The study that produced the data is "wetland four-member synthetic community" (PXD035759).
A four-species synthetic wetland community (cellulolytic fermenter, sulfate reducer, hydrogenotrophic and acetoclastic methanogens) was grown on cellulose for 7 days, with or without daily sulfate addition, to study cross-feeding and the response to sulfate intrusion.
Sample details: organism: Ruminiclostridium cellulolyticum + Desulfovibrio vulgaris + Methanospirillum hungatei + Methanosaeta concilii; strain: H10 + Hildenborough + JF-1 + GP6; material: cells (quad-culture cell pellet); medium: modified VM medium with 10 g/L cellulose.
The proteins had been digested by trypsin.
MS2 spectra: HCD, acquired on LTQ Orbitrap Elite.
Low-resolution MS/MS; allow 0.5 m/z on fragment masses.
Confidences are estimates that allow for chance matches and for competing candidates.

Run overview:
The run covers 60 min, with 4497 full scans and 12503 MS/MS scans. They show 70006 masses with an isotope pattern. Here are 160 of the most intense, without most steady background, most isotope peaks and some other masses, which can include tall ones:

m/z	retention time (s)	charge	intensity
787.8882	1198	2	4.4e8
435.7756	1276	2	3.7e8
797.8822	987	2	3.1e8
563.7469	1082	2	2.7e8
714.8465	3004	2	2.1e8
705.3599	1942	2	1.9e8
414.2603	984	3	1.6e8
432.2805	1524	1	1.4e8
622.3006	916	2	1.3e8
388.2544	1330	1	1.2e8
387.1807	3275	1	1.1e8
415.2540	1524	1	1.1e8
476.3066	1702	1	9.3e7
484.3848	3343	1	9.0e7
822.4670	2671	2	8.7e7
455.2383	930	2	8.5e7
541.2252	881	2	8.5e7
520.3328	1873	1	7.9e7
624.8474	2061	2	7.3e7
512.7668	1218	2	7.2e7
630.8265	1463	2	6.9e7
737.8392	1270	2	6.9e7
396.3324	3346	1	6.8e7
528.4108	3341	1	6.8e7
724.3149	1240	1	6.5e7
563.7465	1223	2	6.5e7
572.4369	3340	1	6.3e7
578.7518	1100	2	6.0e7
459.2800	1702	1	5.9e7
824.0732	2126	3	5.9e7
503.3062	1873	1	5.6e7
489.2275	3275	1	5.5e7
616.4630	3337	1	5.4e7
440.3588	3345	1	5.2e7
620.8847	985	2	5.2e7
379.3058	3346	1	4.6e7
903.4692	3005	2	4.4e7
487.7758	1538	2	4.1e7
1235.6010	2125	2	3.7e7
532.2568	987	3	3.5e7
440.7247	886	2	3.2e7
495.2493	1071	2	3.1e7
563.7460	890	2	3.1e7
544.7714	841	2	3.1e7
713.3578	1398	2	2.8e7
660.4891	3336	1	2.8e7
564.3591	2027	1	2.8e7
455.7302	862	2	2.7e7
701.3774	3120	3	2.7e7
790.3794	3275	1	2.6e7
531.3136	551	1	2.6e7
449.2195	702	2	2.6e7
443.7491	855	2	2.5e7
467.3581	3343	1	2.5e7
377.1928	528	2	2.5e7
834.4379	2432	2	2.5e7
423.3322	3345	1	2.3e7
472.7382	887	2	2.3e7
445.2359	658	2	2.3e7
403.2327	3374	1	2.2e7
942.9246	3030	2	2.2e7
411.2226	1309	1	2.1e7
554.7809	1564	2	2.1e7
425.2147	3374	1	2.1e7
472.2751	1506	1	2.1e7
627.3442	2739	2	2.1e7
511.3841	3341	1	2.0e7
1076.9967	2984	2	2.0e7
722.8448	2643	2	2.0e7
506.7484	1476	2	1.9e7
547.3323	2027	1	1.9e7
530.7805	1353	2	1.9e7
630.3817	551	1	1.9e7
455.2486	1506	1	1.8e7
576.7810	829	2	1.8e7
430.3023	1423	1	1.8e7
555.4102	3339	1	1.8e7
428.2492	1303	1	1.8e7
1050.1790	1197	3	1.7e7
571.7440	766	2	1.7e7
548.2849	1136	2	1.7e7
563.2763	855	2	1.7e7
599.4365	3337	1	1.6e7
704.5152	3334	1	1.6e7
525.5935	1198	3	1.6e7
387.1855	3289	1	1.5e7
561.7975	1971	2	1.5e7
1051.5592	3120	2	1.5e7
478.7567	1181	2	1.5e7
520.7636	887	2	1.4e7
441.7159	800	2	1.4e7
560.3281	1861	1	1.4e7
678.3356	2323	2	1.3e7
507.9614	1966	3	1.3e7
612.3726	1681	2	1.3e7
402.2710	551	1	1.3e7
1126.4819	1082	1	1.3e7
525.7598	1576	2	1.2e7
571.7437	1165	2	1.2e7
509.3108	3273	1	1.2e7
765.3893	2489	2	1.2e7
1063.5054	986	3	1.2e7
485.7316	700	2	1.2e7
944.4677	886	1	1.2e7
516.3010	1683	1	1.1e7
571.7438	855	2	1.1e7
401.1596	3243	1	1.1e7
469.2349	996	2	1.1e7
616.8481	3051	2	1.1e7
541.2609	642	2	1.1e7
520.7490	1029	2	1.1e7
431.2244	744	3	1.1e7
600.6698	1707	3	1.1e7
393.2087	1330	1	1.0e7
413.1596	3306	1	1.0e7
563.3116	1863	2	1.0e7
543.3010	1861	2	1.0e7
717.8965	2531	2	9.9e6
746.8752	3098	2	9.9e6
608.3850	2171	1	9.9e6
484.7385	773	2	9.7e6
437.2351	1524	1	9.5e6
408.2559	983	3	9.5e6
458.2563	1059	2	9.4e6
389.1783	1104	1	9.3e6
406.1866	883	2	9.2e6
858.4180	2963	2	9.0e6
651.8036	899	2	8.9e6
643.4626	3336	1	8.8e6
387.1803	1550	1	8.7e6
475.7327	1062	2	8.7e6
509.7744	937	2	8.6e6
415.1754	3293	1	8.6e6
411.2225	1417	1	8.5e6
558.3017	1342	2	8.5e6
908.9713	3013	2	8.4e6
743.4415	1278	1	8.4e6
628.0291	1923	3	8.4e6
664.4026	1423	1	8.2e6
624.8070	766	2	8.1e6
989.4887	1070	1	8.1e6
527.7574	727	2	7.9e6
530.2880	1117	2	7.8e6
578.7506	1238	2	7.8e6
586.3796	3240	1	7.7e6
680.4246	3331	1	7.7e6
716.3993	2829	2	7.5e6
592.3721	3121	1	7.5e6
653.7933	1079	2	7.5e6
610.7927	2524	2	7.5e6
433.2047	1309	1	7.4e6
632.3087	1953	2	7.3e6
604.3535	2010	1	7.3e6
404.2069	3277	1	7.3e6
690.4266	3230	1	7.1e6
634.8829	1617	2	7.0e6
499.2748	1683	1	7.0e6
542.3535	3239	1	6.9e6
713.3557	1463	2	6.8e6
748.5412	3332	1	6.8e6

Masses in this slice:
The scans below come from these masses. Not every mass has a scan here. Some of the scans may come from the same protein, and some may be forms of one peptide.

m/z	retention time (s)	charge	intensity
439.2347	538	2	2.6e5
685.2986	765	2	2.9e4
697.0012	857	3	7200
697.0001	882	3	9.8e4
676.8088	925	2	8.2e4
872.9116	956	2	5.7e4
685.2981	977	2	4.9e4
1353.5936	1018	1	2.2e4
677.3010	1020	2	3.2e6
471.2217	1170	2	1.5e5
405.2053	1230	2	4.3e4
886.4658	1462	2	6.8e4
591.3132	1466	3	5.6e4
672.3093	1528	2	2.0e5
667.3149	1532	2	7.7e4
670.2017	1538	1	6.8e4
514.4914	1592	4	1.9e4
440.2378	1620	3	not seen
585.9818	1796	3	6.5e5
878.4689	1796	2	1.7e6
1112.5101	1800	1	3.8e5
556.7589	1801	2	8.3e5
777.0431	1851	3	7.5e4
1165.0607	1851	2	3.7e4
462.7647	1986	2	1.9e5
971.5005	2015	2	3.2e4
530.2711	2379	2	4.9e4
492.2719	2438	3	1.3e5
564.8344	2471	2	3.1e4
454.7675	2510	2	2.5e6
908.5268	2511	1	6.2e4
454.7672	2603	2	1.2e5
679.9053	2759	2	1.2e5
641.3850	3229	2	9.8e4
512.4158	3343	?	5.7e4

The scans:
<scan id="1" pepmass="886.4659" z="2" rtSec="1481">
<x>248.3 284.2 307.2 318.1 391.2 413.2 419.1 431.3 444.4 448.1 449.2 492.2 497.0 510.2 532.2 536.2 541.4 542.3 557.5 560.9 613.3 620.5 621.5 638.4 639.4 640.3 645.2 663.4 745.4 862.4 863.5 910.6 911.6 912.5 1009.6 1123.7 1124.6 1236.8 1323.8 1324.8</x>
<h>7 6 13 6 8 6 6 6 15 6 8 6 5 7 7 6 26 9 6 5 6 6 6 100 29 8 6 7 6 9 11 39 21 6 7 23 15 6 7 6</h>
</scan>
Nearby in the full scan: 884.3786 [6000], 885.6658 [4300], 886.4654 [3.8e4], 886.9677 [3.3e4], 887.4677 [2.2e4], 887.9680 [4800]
Labelled peaks: y6 = 638.4 | y9 = 910.6 | y6 iso1 = 639.4 | y5 = 541.4 | y11 = 1123.7 | y9 iso1 = 911.6 | y11 iso1 = 1124.6 | y4 = 444.4 | b8 = 862.4 | y5 iso1 = 542.3 | b4 = 449.2 | y10 = 1009.6 | y2 = 248.3 | y13 = 1323.8 | y12 = 1236.8 | b3-H2O = 284.2 | b5 = 536.2 | b4-H2O = 431.3 | b7-H2O = 745.4 | y13 iso1 = 1324.8 | y6-H2O = 620.5
Plausible peptides:
* VTTM(ox)SINVGSQPPPVTK (secure)

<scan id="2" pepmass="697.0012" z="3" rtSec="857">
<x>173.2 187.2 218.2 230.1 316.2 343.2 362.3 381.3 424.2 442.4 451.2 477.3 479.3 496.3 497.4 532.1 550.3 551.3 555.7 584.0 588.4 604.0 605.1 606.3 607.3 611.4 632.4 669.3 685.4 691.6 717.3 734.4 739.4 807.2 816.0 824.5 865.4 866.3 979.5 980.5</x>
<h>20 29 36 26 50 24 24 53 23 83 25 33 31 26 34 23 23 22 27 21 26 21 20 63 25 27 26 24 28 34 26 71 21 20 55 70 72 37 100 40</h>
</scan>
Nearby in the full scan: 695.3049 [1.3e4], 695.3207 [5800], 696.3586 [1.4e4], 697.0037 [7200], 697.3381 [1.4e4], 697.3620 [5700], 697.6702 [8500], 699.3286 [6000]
Labelled peaks: y8 = 979.5 | b4 = 442.4 | y7 = 865.4 | y6 = 734.4 | y14 2+ = 824.5 | y5 = 606.3 | y8 iso1 = 980.5 | y7 iso1 = 866.3 | y4 = 477.3 | a2 = 187.2 | y10 2+ = 611.4 | b10 2+ = 555.7 | y5-H2O = 588.4 | y6-NH3 = 717.3 | y5 iso1 = 607.3 | b3 = 343.2 | b12-H2O 2+ = 669.3 | y3 = 362.3 | b11-H2O 2+ = 604.0 | b7 = 739.4 | b14 2+ = 807.2
Plausible peptides:
* ITKVPAEENQNMQQ(deam)DTNK (favoured)
* ITKVPAEENQNMQ(deam)QDTNK (outside chance)

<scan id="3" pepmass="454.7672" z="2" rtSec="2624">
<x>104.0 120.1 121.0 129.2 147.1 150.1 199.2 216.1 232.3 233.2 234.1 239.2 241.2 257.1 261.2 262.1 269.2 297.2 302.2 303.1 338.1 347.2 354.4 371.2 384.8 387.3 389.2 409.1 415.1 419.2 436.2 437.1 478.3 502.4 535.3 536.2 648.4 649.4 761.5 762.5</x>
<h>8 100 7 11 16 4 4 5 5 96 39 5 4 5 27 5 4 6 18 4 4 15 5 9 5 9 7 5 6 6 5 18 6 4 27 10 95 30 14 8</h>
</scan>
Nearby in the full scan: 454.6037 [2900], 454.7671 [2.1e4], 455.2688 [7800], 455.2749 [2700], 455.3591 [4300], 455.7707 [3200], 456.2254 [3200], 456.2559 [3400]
Labelled peaks: a2 = 233.2 | y6 = 648.4 | y6 iso1 = 649.4 | b2 = 261.2 | y5 = 535.3 | y1 = 147.1 | y3 = 347.2 | y7 = 761.5 | y1-H2O = 129.2 | y5 iso1 = 536.2 | immonium M = 104.0 | y4 = 478.3 | y2-H2O = 216.1
Plausible peptides:
* FLLGMISK (secure)

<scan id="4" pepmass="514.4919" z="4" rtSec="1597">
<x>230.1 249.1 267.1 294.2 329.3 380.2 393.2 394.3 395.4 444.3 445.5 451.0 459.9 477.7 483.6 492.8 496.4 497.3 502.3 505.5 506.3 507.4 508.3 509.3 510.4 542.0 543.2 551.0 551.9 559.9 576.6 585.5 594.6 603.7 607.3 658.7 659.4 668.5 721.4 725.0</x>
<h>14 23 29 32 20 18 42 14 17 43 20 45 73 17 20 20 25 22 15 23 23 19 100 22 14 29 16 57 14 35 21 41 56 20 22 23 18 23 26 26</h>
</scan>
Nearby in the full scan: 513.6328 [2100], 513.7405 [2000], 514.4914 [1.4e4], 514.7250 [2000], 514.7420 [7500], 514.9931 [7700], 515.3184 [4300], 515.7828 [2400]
Labelled peaks: y4 = 508.3 | b8 2+ = 459.9 | b10-H2O 2+ = 551.0 | y3 = 393.2 | b10 2+ = 559.9 | y2 = 294.2 | b2 = 267.1 | b13 2+ = 725.0 | y6 = 721.4 | b2-H2O = 249.1 | y5 = 607.3 | y4 iso1 = 509.3 | b3 = 380.2 | b7 2+ = 395.4 | y3 iso1 = 394.3
Plausible peptides:
* EHIASHNELSSENVDVM(ox)K (secure)

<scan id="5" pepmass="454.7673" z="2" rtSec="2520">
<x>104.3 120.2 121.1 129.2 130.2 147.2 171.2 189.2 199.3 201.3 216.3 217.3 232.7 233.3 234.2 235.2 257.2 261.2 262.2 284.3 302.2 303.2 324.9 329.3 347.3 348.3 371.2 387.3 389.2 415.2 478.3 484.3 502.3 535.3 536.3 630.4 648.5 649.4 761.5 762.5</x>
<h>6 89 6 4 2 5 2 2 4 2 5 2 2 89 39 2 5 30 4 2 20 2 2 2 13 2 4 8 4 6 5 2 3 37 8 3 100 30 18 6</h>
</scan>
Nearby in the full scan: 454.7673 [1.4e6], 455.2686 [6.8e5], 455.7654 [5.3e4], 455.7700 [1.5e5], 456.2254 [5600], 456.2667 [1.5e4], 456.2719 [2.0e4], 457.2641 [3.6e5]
Same precursor as scan 3, but 2 min earlier. The peaks in common include that scan's b2, y1, y3, y4, y5, y6 and y7.
Labelled peaks: y6 = 648.5 | a2 = 233.3 | y2 = 234.2 | y5 = 535.3 | y6 iso1 = 649.4 | b2 = 261.2 | y7 = 761.5 | y3 = 347.3 | y5 iso1 = 536.3 | b7 = 762.5 | y4 = 478.3 | y2-H2O = 216.3 | y1 = 147.2 | y1-H2O = 129.2 | y6-H2O = 630.4 | y3-H2O = 329.3
Plausible peptides:
* FLLGMISK (secure)

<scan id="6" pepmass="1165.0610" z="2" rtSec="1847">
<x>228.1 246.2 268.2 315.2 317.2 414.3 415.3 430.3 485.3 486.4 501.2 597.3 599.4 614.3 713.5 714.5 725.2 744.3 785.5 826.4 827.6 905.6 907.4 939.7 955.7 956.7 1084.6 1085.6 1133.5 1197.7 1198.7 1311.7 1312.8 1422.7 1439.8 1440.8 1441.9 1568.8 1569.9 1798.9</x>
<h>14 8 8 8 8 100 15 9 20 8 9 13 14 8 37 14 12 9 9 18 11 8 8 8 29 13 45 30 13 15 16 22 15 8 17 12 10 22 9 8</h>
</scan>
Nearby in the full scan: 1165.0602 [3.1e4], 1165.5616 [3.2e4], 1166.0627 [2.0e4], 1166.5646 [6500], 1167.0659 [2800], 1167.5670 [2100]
Labelled peaks: y4 = 414.3 | y10 = 1084.6 | y7 = 713.5 | y10 iso1 = 1085.6 | y9 = 955.7 | y12 = 1311.7 | y14 = 1568.8 | y5 = 485.3 | y8 = 826.4 | y13 = 1439.8 | y11 = 1197.7 | y12 iso1 = 1312.8 | y4 iso1 = 415.3 | y6 = 599.4 | b2 = 228.1 | y7 iso1 = 714.5 | y9 iso1 = 956.7 | y13 iso1 = 1440.8 | b7-NH3 = 744.3 | y14 iso1 = 1569.9 | b4 = 430.3 | y3 = 317.2 | y2 = 246.2 | y5 iso1 = 486.4 | b3 = 315.2 | y13-NH3 = 1422.7 | b6-H2O = 614.3 | y16 = 1798.9
Plausible peptides:
* INSDTTEEQNIEEINNAPAVK (secure)

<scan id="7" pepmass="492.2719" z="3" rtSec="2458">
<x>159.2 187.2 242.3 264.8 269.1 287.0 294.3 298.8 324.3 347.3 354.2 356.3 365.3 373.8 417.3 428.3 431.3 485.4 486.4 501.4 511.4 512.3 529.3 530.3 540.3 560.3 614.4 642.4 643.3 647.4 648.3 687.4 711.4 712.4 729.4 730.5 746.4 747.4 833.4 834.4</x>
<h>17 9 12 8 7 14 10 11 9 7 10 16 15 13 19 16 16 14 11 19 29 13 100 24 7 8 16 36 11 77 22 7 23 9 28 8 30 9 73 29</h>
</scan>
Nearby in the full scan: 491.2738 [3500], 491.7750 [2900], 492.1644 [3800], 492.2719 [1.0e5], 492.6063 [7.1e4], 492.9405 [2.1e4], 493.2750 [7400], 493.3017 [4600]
Labelled peaks: b5 = 529.3 | y5 = 647.4 | y7 = 833.4 | b6 = 642.4 | y6 = 746.4 | b5-H2O = 511.4 | y7 iso1 = 834.4 | b7 = 729.4 | b5 iso1 = 530.3 | b7-H2O = 711.4 | y5 iso1 = 648.3 | a5 = 501.4 | y7 2+ = 417.3 | y3 = 431.3 | b4 = 428.3 | b7-H2O 2+ = 356.3 | y6 2+ = 373.8 | b6 iso1 = 643.3 | y2 = 294.3 | y6 iso1 = 747.4 | b7-H2O iso1 = 712.4 | y5 2+ = 324.3 | b7 iso1 = 730.5 | y4 = 560.3
Plausible peptides:
* RTIGTISVSEHFK (secure)

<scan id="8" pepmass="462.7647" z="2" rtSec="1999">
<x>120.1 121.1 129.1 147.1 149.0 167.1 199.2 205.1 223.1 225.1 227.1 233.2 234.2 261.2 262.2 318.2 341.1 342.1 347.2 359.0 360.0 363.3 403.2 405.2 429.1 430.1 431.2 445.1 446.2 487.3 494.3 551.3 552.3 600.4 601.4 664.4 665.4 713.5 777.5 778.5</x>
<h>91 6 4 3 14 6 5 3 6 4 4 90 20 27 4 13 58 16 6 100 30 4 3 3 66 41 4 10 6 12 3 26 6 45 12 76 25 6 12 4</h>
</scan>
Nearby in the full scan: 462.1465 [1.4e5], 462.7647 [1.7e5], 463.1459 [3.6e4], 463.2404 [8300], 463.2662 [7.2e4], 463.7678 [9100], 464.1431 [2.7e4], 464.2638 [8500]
Relative to scan 5, the neutral mass is about 15.99 Da heavier. The peaks in common include that scan's b2, y1, y2 and y3. Shifted by that mass: scan 5's b7 to 778.5, y4 to 494.3, y5 to 551.3, y6 to 664.4, y7 to 777.5.
Labelled peaks: a2 = 233.2 | y6 = 664.4 | b2 = 261.2 | y5 = 551.3 | y6 iso1 = 665.4 | y2 = 234.2 | y7 = 777.5 | y5 iso1 = 552.3 | y3 = 347.2 | b7 = 778.5 | y1-H2O = 129.1 | a4 = 403.2 | y1 = 147.1 | y4 = 494.3
Plausible peptides:
* FLLGM(ox)ISK (secure)

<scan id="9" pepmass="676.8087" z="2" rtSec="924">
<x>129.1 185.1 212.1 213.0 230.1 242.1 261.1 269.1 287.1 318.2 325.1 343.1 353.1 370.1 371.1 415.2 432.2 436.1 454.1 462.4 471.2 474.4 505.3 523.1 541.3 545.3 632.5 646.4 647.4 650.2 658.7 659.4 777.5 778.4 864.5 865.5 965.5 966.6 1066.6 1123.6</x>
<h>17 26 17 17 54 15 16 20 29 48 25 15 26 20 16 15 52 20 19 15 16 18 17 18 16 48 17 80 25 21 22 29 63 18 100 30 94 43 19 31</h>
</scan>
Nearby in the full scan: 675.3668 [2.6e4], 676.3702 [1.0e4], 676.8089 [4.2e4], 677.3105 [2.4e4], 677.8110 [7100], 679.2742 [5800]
Labelled peaks: y9 = 864.5 | y10 = 965.5 | y7 = 646.4 | y8 = 777.5 | b2 = 230.1 | y5 = 432.2 | y6 = 545.3 | y4 = 318.2 | y10 iso1 = 966.6 | y12 = 1123.6 | y9 iso1 = 865.5 | b3 = 287.1 | y7 iso1 = 647.4 | b3-H2O = 269.1 | b4-H2O = 370.1 | y11 = 1066.6 | y8 iso1 = 778.4 | y10-H2O 2+ = 474.4 | b2-H2O = 212.1 | y1-H2O = 129.1 | y3 = 261.1 | b5-H2O = 471.2 | y5-NH3 = 415.2
Plausible peptides:
* DNGTTSMTLNGGGK (secure)

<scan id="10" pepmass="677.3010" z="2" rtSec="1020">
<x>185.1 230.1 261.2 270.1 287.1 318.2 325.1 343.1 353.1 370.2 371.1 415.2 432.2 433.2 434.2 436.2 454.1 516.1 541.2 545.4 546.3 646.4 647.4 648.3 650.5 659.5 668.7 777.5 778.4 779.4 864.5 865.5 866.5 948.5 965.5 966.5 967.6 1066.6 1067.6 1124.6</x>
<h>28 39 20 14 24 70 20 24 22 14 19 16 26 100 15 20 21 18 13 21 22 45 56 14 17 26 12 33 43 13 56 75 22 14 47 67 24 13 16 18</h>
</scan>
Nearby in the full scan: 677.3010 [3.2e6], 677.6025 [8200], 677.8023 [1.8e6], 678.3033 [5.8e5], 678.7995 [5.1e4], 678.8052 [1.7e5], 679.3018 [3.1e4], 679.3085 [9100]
Against scan 9, the neutral mass is about 0.98 Da heavier. Recurring here: scan 9's b2, b3, y3 and y4.
Labelled peaks: y5 = 433.2 | y9 = 865.5 | y4 = 318.2 | y10 = 966.5 | y7 = 647.4 | y8 = 778.4 | b2 = 230.1 | b3 = 287.1 | y10 iso1 = 967.6 | y6 = 546.3 | y9 iso1 = 866.5 | y3 = 261.2 | b4-NH3 = 371.1 | y12 = 1124.6 | y5-H2O = 415.2 | y11 = 1067.6 | y5 iso1 = 434.2 | y10-H2O = 948.5 | y7 iso1 = 648.3 | b4-H2O = 370.2 | b3-NH3 = 270.1 | y8 iso1 = 779.4
Plausible peptides:
* DNGTTSMTLN(deam)GGGK (probable)

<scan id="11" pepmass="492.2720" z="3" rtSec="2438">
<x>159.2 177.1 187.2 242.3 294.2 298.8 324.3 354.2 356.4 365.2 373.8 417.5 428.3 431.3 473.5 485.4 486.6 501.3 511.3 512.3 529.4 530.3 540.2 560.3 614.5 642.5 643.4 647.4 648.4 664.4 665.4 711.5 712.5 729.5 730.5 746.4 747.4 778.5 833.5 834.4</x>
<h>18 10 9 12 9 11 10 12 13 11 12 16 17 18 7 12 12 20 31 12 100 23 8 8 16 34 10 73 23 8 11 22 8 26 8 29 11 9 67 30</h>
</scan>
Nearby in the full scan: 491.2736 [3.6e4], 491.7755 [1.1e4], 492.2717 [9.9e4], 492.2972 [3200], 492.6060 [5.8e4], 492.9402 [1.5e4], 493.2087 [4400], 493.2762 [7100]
The same precursor as scan 7 and at about the same time. Shared peaks include scan 7's y3, y4, y5, y5 2+, y6, y6 2+, y7 and y7 2+.
Labelled peaks: b5 = 529.4 | y5 = 647.4 | y7 = 833.5 | b6 = 642.5 | b5-H2O = 511.3 | y7 iso1 = 834.4 | y6 = 746.4 | b7 = 729.5 | b5 iso1 = 530.3 | y5 iso1 = 648.4 | b7-H2O = 711.5 | y3 = 431.3 | b4 = 428.3 | y7 2+ = 417.5 | b7-H2O 2+ = 356.4 | y6 2+ = 373.8 | y6 iso1 = 747.4 | b6 iso1 = 643.4 | y5 2+ = 324.3 | y2 = 294.2 | b7 iso1 = 730.5 | b7-H2O iso1 = 712.5 | y4 = 560.3
Plausible peptides:
* RTIGTISVSEHFK (secure)

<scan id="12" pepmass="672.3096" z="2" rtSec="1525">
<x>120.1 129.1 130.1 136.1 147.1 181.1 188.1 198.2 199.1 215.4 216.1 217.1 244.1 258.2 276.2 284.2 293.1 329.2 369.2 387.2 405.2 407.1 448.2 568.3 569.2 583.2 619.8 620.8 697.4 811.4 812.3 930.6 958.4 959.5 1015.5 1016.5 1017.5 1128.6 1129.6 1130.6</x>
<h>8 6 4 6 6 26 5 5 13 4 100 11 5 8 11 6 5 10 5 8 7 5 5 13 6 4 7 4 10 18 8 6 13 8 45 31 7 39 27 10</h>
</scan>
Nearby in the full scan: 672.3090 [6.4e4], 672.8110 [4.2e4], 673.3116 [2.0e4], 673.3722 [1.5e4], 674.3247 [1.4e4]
Labelled peaks: b2 = 216.1 | y8 = 1015.5 | y9 = 1128.6 | y8 iso1 = 1016.5 | y9 iso1 = 1129.6 | y6 = 811.4 | b2-NH3 = 199.1 | y4 = 568.3 | y7 = 958.4 | y2 = 276.2 | y5 = 697.4 | b3 = 329.2 | immonium F = 120.1 | y6 iso1 = 812.3 | y2-H2O = 258.2 | y7 iso1 = 959.5 | y3-H2O = 387.2 | y3 = 405.2 | y4 iso1 = 569.2 | y1 = 147.1 | y1-H2O = 129.1 | immonium Y = 136.1 | b4-NH3 = 369.2 | b2-H2O = 198.2 | a2 = 188.1
Plausible peptides:
* SQLGFNEYEEK (secure)

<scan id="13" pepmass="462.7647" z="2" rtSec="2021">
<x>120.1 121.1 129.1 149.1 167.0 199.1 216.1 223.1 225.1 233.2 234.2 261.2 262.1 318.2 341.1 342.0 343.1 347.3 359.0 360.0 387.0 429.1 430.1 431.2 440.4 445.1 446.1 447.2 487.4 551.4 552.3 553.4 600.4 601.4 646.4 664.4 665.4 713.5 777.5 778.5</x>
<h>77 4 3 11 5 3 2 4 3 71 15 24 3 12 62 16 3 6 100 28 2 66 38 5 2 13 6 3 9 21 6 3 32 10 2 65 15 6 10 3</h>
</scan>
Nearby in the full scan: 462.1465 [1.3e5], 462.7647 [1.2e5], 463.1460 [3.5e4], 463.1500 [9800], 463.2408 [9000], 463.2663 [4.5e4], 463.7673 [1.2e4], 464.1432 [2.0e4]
The same precursor as scan 8 and at about the same time. Shared peaks include scan 8's b2, b7, y2, y3, y5, y6 and y7.
Labelled peaks: a2 = 233.2 | y6 = 664.4 | b2 = 261.2 | y5 = 551.4 | y6 iso1 = 665.4 | y2 = 234.2 | y7 = 777.5 | y3 = 347.3 | y5 iso1 = 552.3 | b7 = 778.5 | y1-H2O = 129.1 | y6-H2O = 646.4 | y2-H2O = 216.1
Plausible peptides:
* FLLGM(ox)ISK (secure)

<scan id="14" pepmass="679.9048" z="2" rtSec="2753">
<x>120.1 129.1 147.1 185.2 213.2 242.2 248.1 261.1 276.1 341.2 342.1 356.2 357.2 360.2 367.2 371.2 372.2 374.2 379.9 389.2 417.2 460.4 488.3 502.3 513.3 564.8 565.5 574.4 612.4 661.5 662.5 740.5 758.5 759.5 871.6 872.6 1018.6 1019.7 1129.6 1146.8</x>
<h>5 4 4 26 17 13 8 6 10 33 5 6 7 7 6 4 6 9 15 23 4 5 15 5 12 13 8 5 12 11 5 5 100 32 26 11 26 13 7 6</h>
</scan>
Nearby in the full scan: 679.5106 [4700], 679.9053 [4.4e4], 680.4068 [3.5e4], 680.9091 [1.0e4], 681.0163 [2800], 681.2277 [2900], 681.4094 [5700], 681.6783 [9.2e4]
Labelled peaks: y7 = 758.5 | b3 = 341.2 | y7 iso1 = 759.5 | y8 = 871.6 | y9 = 1018.6 | a2 = 185.2 | b2 = 213.2 | y7 2+ = 379.9 | b4 = 488.3 | y10-H2O 2+ = 564.8 | y9 iso1 = 1019.7 | y6 = 661.5 | b8 = 872.6 | y3 = 374.2 | y3-NH3 = 357.2 | y10-NH3 = 1129.6 | y3-H2O = 356.2 | y10 = 1146.8 | y5 = 574.4 | y7-H2O = 740.5 | y6 iso1 = 662.5 | a4 = 460.4 | immonium F = 120.1 | y1 = 147.1 | y1-H2O = 129.1
Plausible peptides:
* VLQFLPSSIQVK (secure)

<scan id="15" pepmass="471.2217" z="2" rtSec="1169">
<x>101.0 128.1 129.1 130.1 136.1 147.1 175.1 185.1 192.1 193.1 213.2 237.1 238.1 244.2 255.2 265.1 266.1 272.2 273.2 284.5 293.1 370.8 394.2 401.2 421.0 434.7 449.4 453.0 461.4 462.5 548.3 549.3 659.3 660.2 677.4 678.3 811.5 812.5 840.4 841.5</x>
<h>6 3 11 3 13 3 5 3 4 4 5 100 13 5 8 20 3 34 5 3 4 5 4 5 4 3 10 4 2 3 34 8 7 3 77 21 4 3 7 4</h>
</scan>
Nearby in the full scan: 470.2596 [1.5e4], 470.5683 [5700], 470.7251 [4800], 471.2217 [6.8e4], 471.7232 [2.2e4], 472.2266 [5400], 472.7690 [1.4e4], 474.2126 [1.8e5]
Labelled peaks: a2 = 237.1 | y5 = 677.4 | y2 = 272.2 | y4 = 548.3 | y5 iso1 = 678.3 | b2 = 265.1 | immonium Y = 136.1 | y4 iso1 = 549.3 | y2-NH3 = 255.2 | y5-H2O = 659.3 | y6 = 840.4 | y3 = 401.2 | y1 = 175.1 | y6 iso1 = 841.5 | b3 = 394.2
Plausible peptides:
* TYEFEPR (secure)

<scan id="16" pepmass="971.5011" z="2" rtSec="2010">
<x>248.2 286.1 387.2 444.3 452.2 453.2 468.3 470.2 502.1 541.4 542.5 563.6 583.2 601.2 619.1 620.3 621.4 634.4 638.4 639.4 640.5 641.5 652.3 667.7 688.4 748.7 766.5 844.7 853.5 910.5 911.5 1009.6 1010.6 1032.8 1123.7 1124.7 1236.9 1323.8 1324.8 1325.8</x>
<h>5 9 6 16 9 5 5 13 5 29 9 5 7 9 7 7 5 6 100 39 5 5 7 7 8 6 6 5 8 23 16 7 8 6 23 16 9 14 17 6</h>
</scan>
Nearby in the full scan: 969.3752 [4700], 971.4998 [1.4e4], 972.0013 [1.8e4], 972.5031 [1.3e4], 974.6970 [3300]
Against scan 1, the neutral mass is about 170.07 Da heavier. Shared peaks include that scan's y4, y5, y6, y9, y10, y11, y12 and y13.
Labelled peaks: y6 = 638.4 | y6 iso1 = 639.4 | y5 = 541.4 | y11 = 1123.7 | y9 = 910.5 | y4 = 444.3 | y11 iso1 = 1124.7 | y9 iso1 = 911.5 | y13 = 1323.8 | b5-H2O = 470.2 | b6-H2O = 601.2 | y12 = 1236.9 | y5 iso1 = 542.5 | b3 = 286.1 | b7-H2O = 688.4 | y8 = 853.5 | y6-H2O = 620.3 | y10 = 1009.6 | b4 = 387.2 | y7 = 766.5 | y2 = 248.2
Plausible peptides:
* ADVTTMSINVGSQPPPVTK (secure)

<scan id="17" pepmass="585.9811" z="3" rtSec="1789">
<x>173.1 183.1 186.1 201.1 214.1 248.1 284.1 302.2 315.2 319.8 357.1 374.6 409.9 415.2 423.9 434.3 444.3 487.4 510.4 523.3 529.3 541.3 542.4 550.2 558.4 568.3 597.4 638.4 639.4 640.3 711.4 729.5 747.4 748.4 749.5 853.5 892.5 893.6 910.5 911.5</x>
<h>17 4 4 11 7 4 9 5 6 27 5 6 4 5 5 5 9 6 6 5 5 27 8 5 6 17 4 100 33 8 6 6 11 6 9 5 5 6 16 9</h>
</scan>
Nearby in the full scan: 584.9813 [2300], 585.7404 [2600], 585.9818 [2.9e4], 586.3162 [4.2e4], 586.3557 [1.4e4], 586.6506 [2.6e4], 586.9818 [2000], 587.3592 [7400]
Against scan 1, the neutral mass is about 16.00 Da lighter. Shared peaks include scan 1's y2, y4, y5, y6 and y9.
Labelled peaks: y6 = 638.4 | y6 iso1 = 639.4 | y6 2+ = 319.8 | y5 = 541.3 | a2 = 173.1 | y9 = 910.5 | b2 = 201.1 | b7 = 747.4 | y9 iso1 = 911.5 | y4 = 444.3 | b3-H2O = 284.1 | y7-NH3 = 749.5 | y5 iso1 = 542.4 | b7-H2O = 729.5 | y8 = 853.5 | b3 = 302.2 | y5-H2O = 523.3 | y9-H2O = 892.5 | b8 2+ = 423.9 | y2 = 248.1 | b2-H2O = 183.1
Plausible peptides:
* VTTMSINVGSQPPPVTK (secure)

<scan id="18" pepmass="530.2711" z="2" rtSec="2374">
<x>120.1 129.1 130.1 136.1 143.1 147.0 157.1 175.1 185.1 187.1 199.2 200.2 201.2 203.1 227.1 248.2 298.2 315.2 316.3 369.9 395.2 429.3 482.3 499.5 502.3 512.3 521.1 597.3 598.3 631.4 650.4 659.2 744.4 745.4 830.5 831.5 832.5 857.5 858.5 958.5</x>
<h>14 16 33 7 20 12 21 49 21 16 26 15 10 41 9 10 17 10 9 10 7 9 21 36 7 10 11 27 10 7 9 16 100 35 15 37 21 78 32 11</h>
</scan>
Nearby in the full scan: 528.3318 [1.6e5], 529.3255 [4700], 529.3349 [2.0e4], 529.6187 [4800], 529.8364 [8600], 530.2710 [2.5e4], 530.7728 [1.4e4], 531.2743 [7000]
Labelled peaks: y6 = 744.4 | y7 = 857.5 | a2 = 175.1 | b2 = 203.1 | y6 iso1 = 745.4 | y1-NH3 = 130.1 | y7 iso1 = 858.5 | y5 = 597.3 | b2-H2O = 185.1 | y4 = 482.3 | b3-H2O = 298.2 | y1-H2O = 129.1 | immonium F = 120.1 | y1 = 147.0 | prec-H2O 2+ = 521.1 | y8 = 958.5 | y5 iso1 = 598.3 | y2 = 248.2 | y7 2+ = 429.3 | y3 = 395.2
Plausible peptides:
* TTIFDSFTK (secure)

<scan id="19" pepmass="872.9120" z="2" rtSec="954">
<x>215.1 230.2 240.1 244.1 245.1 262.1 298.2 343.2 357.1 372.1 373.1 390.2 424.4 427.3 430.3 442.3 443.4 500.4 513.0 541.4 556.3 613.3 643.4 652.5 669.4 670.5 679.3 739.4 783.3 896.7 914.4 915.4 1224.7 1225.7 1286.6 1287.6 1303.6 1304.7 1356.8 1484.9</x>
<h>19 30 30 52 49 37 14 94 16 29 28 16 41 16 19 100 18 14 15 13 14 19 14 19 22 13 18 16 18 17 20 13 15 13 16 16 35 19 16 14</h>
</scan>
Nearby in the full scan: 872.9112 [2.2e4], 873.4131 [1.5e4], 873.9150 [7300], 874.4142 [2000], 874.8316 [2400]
Labelled peaks: b4 = 442.3 | b3 = 343.2 | y2-H2O = 244.1 | b4-H2O = 424.4 | y2 = 262.1 | y11 = 1303.6 | y3-H2O = 372.1 | y11 iso1 = 1304.7 | b2 = 215.1 | b4 iso1 = 443.4 | y3 = 390.2 | b7 = 739.4 | y11-NH3 = 1286.6 | y11-NH3 iso1 = 1287.6 | b11 = 1224.7 | b11 iso1 = 1225.7
Plausible peptides:
* ITKVPAEENQNMQQD (secure)

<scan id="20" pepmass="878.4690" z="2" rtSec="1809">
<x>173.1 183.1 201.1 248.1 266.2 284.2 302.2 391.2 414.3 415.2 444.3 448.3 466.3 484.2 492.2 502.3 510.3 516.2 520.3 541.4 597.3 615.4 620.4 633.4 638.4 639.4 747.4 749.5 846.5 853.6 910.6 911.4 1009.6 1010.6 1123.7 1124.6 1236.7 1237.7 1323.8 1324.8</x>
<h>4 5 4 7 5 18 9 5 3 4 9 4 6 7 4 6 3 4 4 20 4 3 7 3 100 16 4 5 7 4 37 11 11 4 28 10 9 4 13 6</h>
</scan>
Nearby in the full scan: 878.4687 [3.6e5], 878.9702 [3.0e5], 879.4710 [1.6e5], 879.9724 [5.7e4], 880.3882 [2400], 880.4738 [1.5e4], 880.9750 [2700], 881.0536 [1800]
The same neutral mass as scan 17, at another charge and at about the same time. Recurring here: that scan's b3, b7, y2, y4, y5, y6, y8 and y9.
Labelled peaks: y6 = 638.4 | y9 = 910.6 | y11 = 1123.7 | y5 = 541.4 | b3-H2O = 284.2 | y6 iso1 = 639.4 | y13 = 1323.8 | y10 = 1009.6 | y9 iso1 = 911.4 | y11 iso1 = 1124.6 | y4 = 444.3 | b3 = 302.2 | y12 = 1236.7 | y2 = 248.1 | b8 = 846.5 | y6-H2O = 620.4 | b5-H2O = 502.3 | y13 iso1 = 1324.8 | b2-H2O = 183.1 | y7-NH3 = 749.5 | b4-H2O = 415.2 | b7 = 747.4 | y8 = 853.6 | a2 = 173.1 | y12 iso1 = 1237.7 | b5 = 520.3 | b2 = 201.1 | y10 iso1 = 1010.6 | a5 = 492.2 | b6 = 633.4 | b6-H2O = 615.4
Plausible peptides:
* VTTMSINVGSQPPPVTK (secure)

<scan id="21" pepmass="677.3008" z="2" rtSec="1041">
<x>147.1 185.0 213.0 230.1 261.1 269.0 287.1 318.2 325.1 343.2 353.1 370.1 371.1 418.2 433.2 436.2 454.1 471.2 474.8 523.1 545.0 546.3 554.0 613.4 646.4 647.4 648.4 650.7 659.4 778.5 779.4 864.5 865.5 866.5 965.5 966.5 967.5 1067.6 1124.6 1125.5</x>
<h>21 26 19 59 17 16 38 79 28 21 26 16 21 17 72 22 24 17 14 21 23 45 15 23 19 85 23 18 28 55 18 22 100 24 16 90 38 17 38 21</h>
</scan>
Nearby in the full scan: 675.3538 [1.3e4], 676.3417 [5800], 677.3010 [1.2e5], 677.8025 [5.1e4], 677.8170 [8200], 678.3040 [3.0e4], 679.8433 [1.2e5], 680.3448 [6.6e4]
Same precursor as scan 10 and at about the same time. The peaks in common include that scan's y5, y6, y7, y8, y9, y10, y11 and y12.
Labelled peaks: y9 = 865.5 | y10 = 966.5 | y7 = 647.4 | y4 = 318.2 | y5 = 433.2 | b2 = 230.1 | y8 = 778.5 | y6 = 546.3 | y12 = 1124.6 | b3 = 287.1 | y10 iso1 = 967.5 | y9 iso1 = 866.5 | y7 iso1 = 648.4 | y12 iso1 = 1125.5 | b4-NH3 = 371.1 | y1 = 147.1 | b2-NH3 = 213.0 | y8 iso1 = 779.4 | y3 = 261.1 | b5-H2O = 471.2 | y11 = 1067.6 | b4-H2O = 370.1 | b3-H2O = 269.0 | y10-H2O 2+ = 474.8
Plausible peptides:
* DNGTTSMTLN(deam)GGGK (secure)

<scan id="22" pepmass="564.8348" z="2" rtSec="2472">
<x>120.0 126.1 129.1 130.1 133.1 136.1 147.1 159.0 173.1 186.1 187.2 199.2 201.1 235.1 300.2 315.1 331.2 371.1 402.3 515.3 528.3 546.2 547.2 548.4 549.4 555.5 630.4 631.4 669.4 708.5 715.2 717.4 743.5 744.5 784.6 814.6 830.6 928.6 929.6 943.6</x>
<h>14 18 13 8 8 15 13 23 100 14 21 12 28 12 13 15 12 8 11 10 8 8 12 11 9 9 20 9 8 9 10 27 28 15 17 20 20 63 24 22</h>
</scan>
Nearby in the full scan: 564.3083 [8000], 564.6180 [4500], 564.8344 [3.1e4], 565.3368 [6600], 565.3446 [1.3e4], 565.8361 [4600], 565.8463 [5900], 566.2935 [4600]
Labelled peaks: a2 = 173.1 | y9 = 928.6 | b2 = 201.1 | y7 = 743.5 | y9 iso1 = 929.6 | y6 = 630.4 | y8 = 814.6 | y7 iso1 = 744.5 | b3 = 315.1 | y1 = 147.1 | y1-H2O = 129.1 | y3 = 331.2 | y4 = 402.3 | y5 = 515.3 | y6 iso1 = 631.4
Plausible peptides:
* SINALDIAALK (secure)

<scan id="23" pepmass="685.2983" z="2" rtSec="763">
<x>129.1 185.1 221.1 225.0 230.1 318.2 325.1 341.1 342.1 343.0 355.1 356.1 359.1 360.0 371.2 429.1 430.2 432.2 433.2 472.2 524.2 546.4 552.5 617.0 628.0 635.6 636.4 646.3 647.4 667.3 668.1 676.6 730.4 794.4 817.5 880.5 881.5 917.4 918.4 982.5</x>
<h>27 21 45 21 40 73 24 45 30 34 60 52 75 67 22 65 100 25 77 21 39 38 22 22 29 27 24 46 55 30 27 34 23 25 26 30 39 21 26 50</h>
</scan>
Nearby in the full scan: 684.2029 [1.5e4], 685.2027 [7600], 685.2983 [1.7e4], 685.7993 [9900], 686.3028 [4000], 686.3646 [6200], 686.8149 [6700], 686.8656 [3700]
Relative to scan 10, the neutral mass is about 15.99 Da heavier. Recurring here: that scan's b2, y4, y5, y6 and y7. Shifted by that mass: that scan's y8 to 794.4, y9 to 881.5, y10 to 982.5.
Labelled peaks: y5 = 433.2 | y4 = 318.2 | y7 = 647.4 | y10 = 982.5 | b2 = 230.1 | y9 = 881.5 | y6 = 546.4 | prec-H2O 2+ = 676.6 | y13 2+ = 628.0 | y1-H2O = 129.1 | y8 = 794.4 | b4-NH3 = 371.2 | b5-NH3 = 472.2
Plausible peptides:
* DNGTTSM(ox)TLN(deam)GGGK (secure)

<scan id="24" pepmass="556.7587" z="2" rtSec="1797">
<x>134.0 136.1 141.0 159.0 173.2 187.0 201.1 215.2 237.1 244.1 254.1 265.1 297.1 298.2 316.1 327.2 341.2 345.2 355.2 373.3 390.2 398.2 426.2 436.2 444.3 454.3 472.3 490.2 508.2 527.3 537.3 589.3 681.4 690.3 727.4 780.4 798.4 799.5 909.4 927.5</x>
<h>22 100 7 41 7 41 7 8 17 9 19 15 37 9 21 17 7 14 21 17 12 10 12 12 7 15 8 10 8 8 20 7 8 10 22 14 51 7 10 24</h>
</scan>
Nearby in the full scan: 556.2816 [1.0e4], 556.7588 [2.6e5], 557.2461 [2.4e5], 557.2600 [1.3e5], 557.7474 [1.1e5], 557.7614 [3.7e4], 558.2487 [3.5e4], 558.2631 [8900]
Labelled peaks: immonium Y = 136.1 | b9-H2O = 798.4 | b2 = 159.0 | y2 = 297.1 | y1 = 134.0 | b4-H2O = 355.2 | b3-H2O = 254.1 | b4 = 373.3 | b5-H2O = 454.3 | a4 = 345.2 | y3 = 398.2 | a3 = 244.1 | y5-H2O = 508.2 | b5 = 472.3 | a5 = 444.3 | b9-H2O iso1 = 799.5 | b2-H2O = 141.0
Plausible peptides:
* GTITVDGATYD (secure)

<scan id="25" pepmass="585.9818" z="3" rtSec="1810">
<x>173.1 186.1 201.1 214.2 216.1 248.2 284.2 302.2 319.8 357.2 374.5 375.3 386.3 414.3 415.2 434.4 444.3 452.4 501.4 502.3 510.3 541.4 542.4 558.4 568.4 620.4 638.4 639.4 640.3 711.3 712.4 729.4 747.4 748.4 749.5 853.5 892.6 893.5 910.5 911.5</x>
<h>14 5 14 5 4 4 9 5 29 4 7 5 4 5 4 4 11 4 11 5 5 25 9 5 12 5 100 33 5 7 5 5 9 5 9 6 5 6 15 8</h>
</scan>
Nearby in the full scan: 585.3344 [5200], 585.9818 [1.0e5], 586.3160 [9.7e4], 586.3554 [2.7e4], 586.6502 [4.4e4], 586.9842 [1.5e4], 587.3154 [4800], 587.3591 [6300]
Same neutral mass as scan 20, in a different charge state and at about the same time. Shared peaks include scan 20's b3, b7, y2, y4, y5, y6, y8 and y9.
Labelled peaks: y6 = 638.4 | y6 iso1 = 639.4 | y6 2+ = 319.8 | y5 = 541.4 | y9 = 910.5 | b2 = 201.1 | a2 = 173.1 | y4 = 444.3 | y7-NH3 = 749.5 | b3-H2O = 284.2 | b7 = 747.4 | y5 iso1 = 542.4 | y9 iso1 = 911.5 | y8 = 853.5 | y9-NH3 = 893.5 | y9-H2O = 892.6 | b3 = 302.2 | y6-H2O = 620.4 | b7-H2O = 729.4 | y2 = 248.2 | b9 2+ = 452.4
Plausible peptides:
* VTTMSINVGSQPPPVTK (secure)

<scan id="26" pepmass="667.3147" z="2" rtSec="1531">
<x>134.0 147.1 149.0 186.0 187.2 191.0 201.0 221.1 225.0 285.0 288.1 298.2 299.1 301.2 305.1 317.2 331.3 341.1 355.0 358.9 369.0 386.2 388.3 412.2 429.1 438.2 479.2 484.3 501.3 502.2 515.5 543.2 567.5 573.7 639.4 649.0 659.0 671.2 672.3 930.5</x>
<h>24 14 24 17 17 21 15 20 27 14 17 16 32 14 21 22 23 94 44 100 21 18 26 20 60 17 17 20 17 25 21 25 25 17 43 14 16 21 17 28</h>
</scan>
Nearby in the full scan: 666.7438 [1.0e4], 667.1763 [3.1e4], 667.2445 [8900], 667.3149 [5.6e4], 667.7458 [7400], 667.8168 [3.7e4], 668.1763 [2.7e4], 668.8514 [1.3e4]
Labelled peaks: b4 = 358.9 | b4-H2O = 341.1 | b10 = 930.5 | b6 = 543.2 | y5-NH3 = 502.2 | y1 = 134.0 | a4 = 331.3 | y3 = 305.1 | y2 = 191.0 | b5-H2O = 412.2 | y4-H2O = 386.2 | y3-NH3 = 288.1 | b2 = 201.0
Plausible peptides:
* LSGTALSNADVNGD (secure)

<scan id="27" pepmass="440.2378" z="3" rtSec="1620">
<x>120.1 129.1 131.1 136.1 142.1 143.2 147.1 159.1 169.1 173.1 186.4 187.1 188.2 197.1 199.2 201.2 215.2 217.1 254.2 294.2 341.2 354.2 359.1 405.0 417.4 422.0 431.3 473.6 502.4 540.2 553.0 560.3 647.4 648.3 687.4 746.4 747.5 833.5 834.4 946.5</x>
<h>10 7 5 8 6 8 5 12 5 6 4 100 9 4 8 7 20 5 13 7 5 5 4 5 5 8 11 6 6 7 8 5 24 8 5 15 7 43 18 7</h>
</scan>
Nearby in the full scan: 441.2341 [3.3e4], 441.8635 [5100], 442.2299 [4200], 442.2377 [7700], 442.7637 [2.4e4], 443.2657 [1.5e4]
Relative to scan 7, the neutral mass is about 156.10 Da lighter. Recurring here: scan 7's y2, y3, y4, y5, y6, y7 and y7 2+.
Labelled peaks: a2 = 187.1 | y7 = 833.5 | y5 = 647.4 | b2 = 215.2 | y7 iso1 = 834.4 | y6 = 746.4 | b3-H2O = 254.2 | y3 = 431.3 | immonium F = 120.1 | y5 iso1 = 648.3 | y10 2+ = 553.0 | y2 = 294.2 | y8 = 946.5 | y1-H2O = 129.1 | y6 iso1 = 747.5 | y4 = 560.3 | y1 = 147.1 | y7 2+ = 417.4 | b2-H2O = 197.1
Plausible peptides:
* TIGTISVSEHFK (secure)

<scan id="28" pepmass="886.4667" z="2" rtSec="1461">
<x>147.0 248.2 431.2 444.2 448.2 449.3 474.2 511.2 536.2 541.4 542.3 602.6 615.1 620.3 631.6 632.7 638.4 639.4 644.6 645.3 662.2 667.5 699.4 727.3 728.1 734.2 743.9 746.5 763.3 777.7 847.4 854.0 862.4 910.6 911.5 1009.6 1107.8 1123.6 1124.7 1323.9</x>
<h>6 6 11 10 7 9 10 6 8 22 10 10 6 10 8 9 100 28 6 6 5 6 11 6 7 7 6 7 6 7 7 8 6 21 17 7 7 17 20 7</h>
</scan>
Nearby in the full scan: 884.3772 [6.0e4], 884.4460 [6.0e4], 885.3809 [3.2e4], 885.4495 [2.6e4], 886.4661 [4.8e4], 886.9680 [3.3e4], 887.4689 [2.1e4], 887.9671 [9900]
Same precursor as scan 1 and at about the same time. Shared peaks include that scan's y2, y4, y5, y6, y9, y10, y11 and y13.
Labelled peaks: y6 = 638.4 | y6 iso1 = 639.4 | y5 = 541.4 | y9 = 910.6 | y11 = 1123.6 | b4-H2O = 431.2 | y4 = 444.2 | y5 iso1 = 542.3 | b4 = 449.3 | b5 = 536.2 | y15-H2O 2+ = 777.7 | y13 = 1323.9 | b7-NH3 = 746.5 | y10 = 1009.6 | y1 = 147.0 | b7 = 763.3 | y2 = 248.2 | b8 = 862.4
Plausible peptides:
* VTTM(ox)SINVGSQPPPVTK (secure)

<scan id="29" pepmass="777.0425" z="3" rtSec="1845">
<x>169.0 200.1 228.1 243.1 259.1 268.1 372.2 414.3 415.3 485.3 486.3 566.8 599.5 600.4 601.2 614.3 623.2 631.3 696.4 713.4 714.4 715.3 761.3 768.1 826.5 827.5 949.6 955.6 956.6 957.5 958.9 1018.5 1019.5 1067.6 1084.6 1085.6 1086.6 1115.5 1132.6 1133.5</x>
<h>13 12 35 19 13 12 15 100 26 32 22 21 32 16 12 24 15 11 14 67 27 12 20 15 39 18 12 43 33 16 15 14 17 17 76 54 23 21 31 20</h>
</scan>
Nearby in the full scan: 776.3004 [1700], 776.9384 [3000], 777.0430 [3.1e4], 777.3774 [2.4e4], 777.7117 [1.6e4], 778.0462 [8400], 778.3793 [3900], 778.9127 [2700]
The same neutral mass as scan 6, at another charge and at about the same time. Recurring here: scan 6's b2, y4, y5, y7, y8, y9 and y10.
Labelled peaks: y4 = 414.3 | y10 = 1084.6 | y7 = 713.4 | y10 iso1 = 1085.6 | y9 = 955.6 | y8 = 826.5 | b2 = 228.1 | y9 iso1 = 956.6 | y6 or y11 2+ = 599.5 | y5 = 485.3 | b10 = 1132.6 | y7 iso1 = 714.4 | y4 iso1 = 415.3 | b6-H2O or b11-H2O 2+ = 614.3 | b10 2+ = 566.8 | b7 = 761.3 | b10 iso1 = 1133.5 | y5 2+ = 243.1 | y8 iso1 = 827.5 | b11 2+ = 623.2 | b17 2+ = 958.9 | b9 = 1018.5 | y7-NH3 = 696.4 | b17-H2O 2+ = 949.6 | a2 = 200.1
Plausible peptides:
* INSDTTEEQNIEEINNAPAVK (secure)

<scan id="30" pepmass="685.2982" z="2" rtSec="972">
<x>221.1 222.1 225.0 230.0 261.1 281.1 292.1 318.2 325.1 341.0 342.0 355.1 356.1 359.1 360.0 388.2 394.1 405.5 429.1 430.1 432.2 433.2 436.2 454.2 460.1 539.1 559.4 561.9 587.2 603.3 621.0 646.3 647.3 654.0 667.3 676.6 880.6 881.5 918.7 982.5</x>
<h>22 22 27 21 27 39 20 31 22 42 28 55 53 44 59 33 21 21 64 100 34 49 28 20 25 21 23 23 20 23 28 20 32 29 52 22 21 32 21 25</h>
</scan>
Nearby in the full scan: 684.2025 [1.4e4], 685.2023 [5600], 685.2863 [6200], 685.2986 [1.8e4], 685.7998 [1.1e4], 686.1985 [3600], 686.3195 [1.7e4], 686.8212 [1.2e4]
Same precursor as scan 23, but 3 min later. The peaks in common include scan 23's b2, y4, y5, y7, y9 and y10.
Labelled peaks: y5 = 433.2 | b4 = 388.2 | y9 = 881.5 | y7 = 647.3 | y4 = 318.2 | y3 = 261.1 | y10 = 982.5 | y12-H2O 2+ = 561.9 | prec-H2O 2+ = 676.6 | b2 = 230.0
Plausible peptides:
* DNGTTSM(ox)TLN(deam)GGGK (probable)

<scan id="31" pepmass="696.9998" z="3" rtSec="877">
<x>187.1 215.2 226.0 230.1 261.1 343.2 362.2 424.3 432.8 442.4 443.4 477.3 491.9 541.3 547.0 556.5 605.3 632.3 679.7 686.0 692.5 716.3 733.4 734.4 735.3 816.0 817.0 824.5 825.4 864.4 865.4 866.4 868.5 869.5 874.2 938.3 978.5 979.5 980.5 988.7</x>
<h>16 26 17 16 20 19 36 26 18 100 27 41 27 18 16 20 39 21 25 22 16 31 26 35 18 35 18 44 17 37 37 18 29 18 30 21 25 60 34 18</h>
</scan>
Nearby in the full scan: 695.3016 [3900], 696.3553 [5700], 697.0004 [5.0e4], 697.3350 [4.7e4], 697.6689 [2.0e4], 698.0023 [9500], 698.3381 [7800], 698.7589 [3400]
Labelled peaks: b4 = 442.4 | y8 = 979.5 | y14 2+ = 824.5 | y4 = 477.3 | y5 = 605.3 | y7 = 864.4 | y3 = 362.2 | y8 iso1 = 980.5 | y6-NH3 = 716.3 | y15 2+ = 874.2 | b8 = 868.5 | b4 iso1 = 443.4 | b9 2+ = 491.9 | b4-H2O = 424.3 | y6 = 733.4 | b2 = 215.2 | y16 2+ = 938.3 | y2 = 261.1 | b3 = 343.2 | y17 2+ = 988.7 | y7 2+ = 432.8 | b8 iso1 = 869.5 | b10-H2O 2+ = 547.0
Plausible peptides:
* ITKVPAEENQN(deam)MQQDTNK (uncertain)
* ITKVPAEENQ(deam)NMQQDTNK (outside chance)
* ITKVPAEENQNMQ(deam)QDTNK (outside chance)
* ITKVPAEEN(deam)QNMQQDTNK (outside chance)

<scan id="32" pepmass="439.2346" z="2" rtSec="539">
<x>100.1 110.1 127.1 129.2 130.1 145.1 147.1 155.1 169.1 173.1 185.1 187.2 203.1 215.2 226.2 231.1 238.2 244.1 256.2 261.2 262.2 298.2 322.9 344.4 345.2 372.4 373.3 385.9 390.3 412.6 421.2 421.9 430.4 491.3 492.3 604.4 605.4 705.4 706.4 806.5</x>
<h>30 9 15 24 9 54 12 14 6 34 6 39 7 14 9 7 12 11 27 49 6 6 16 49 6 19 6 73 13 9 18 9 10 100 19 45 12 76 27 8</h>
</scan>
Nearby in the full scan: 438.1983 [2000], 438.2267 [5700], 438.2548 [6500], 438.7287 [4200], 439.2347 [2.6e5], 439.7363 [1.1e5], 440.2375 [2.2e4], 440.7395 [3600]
Labelled peaks: y4 = 491.3 | y6 = 705.4 | a2 = 145.1 | y2 = 261.2 | y5 = 604.4 | b2 = 173.1 | b3-H2O = 256.2 | y6 iso1 = 706.4 | y1-H2O = 129.2 | y4 iso1 = 492.3 | b2-H2O = 155.1 | y3 = 390.3 | y1 = 147.1 | y5 iso1 = 605.4 | y2-NH3 = 244.1 | prec-H2O 2+ = 430.4 | y7 = 806.5
Plausible peptides:
* ATTITENK (secure)

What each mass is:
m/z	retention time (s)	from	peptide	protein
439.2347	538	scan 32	ATTITENK	Endo-1,4-beta-xylanase (B8I7X1)
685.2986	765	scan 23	DNGTTSM(ox)TLN(deam)GGGK	Endo-1,4-beta-xylanase (B8I7X1)
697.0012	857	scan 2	ITKVPAEENQNMQQ(deam)DTNK (site uncertain)	YbbR family protein (B8I0I4)
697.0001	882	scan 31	ITKVPAEENQN(deam)MQQDTNK (site uncertain)	YbbR family protein (B8I0I4)
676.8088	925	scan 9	DNGTTSMTLNGGGK	Endo-1,4-beta-xylanase (B8I7X1)
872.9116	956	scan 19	ITKVPAEENQNMQQD	YbbR family protein (B8I0I4)
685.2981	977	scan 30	DNGTTSM(ox)TLN(deam)GGGK	Endo-1,4-beta-xylanase (B8I7X1)
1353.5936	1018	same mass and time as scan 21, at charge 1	DNGTTSMTLN(deam)GGGK	Endo-1,4-beta-xylanase (B8I7X1)
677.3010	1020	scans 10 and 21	DNGTTSMTLN(deam)GGGK	Endo-1,4-beta-xylanase (B8I7X1)
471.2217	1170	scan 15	TYEFEPR	YbbR family protein (B8I0I4)
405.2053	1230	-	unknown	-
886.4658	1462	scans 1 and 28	VTTM(ox)SINVGSQPPPVTK	Endo-1,4-beta-xylanase (B8I7X1)
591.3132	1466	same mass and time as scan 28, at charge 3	VTTM(ox)SINVGSQPPPVTK	Endo-1,4-beta-xylanase (B8I7X1)
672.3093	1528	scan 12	SQLGFNEYEEK	Type II secretion system protein E (B8I5K8)
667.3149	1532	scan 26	LSGTALSNADVNGD	Endo-1,4-beta-xylanase (B8I7X1)
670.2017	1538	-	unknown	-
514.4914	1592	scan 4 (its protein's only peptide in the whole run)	EHIASHNELSSENVDVM(ox)K	Histidine triad (HIT) protein (B8I407) (rests on one peptide)
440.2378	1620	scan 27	TIGTISVSEHFK	Endo-1,4-beta-xylanase (B8I7X1)
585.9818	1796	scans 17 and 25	VTTMSINVGSQPPPVTK	Endo-1,4-beta-xylanase (B8I7X1)
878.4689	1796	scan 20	VTTMSINVGSQPPPVTK	Endo-1,4-beta-xylanase (B8I7X1)
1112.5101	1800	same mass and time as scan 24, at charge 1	GTITVDGATYD	Endo-1,4-beta-xylanase (B8I7X1)
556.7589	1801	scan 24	GTITVDGATYD	Endo-1,4-beta-xylanase (B8I7X1)
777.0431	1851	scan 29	INSDTTEEQNIEEINNAPAVK	Type II secretion system protein E (B8I5K8)
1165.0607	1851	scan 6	INSDTTEEQNIEEINNAPAVK	Type II secretion system protein E (B8I5K8)
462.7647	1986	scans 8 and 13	FLLGM(ox)ISK	Endo-1,4-beta-xylanase (B8I7X1)
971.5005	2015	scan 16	ADVTTMSINVGSQPPPVTK	Endo-1,4-beta-xylanase (B8I7X1)
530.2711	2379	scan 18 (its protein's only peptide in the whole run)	TTIFDSFTK	ABC3 transporter permease protein domain-containing protein (B8I009) (rests on one peptide)
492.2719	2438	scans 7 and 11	RTIGTISVSEHFK	Endo-1,4-beta-xylanase (B8I7X1)
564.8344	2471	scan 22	SINALDIAALK	Endo-1,4-beta-xylanase (B8I7X1)
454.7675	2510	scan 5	FLLGMISK	Endo-1,4-beta-xylanase (B8I7X1)
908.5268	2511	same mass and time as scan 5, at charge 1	FLLGMISK	Endo-1,4-beta-xylanase (B8I7X1)
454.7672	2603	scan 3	FLLGMISK	Endo-1,4-beta-xylanase (B8I7X1)
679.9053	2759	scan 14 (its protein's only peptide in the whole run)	VLQFLPSSIQVK	Transport permease protein (B8I969) (rests on one peptide)
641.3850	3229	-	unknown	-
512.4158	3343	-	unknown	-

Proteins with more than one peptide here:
- Scans 1, 3, 5, 7, 8, 9, 10, 11, 13, 16, 17, 20, 21, 22, 23, 24, 25, 26, 27, 28, 30 and 32: 10 peptides of Endo-1,4-beta-xylanase (Ccel_0750, B8I7X1). These scans cover residues 27-34, 48-61, 139-149, 178-190, 218-236, 244-254, 263-276 and 290-297 of its 298 residues.
- Scans 2, 15, 19 and 31: 3 peptides of YbbR family protein (Ccel_1202, B8I0I4). These scans cover residues 313-319 and 397-414 of its 414 residues.
- Scans 6, 12 and 29: 2 peptides of Type II secretion system protein E (Ccel_2414, B8I5K8). These scans cover residues 165-185 and 297-307 of its 564 residues.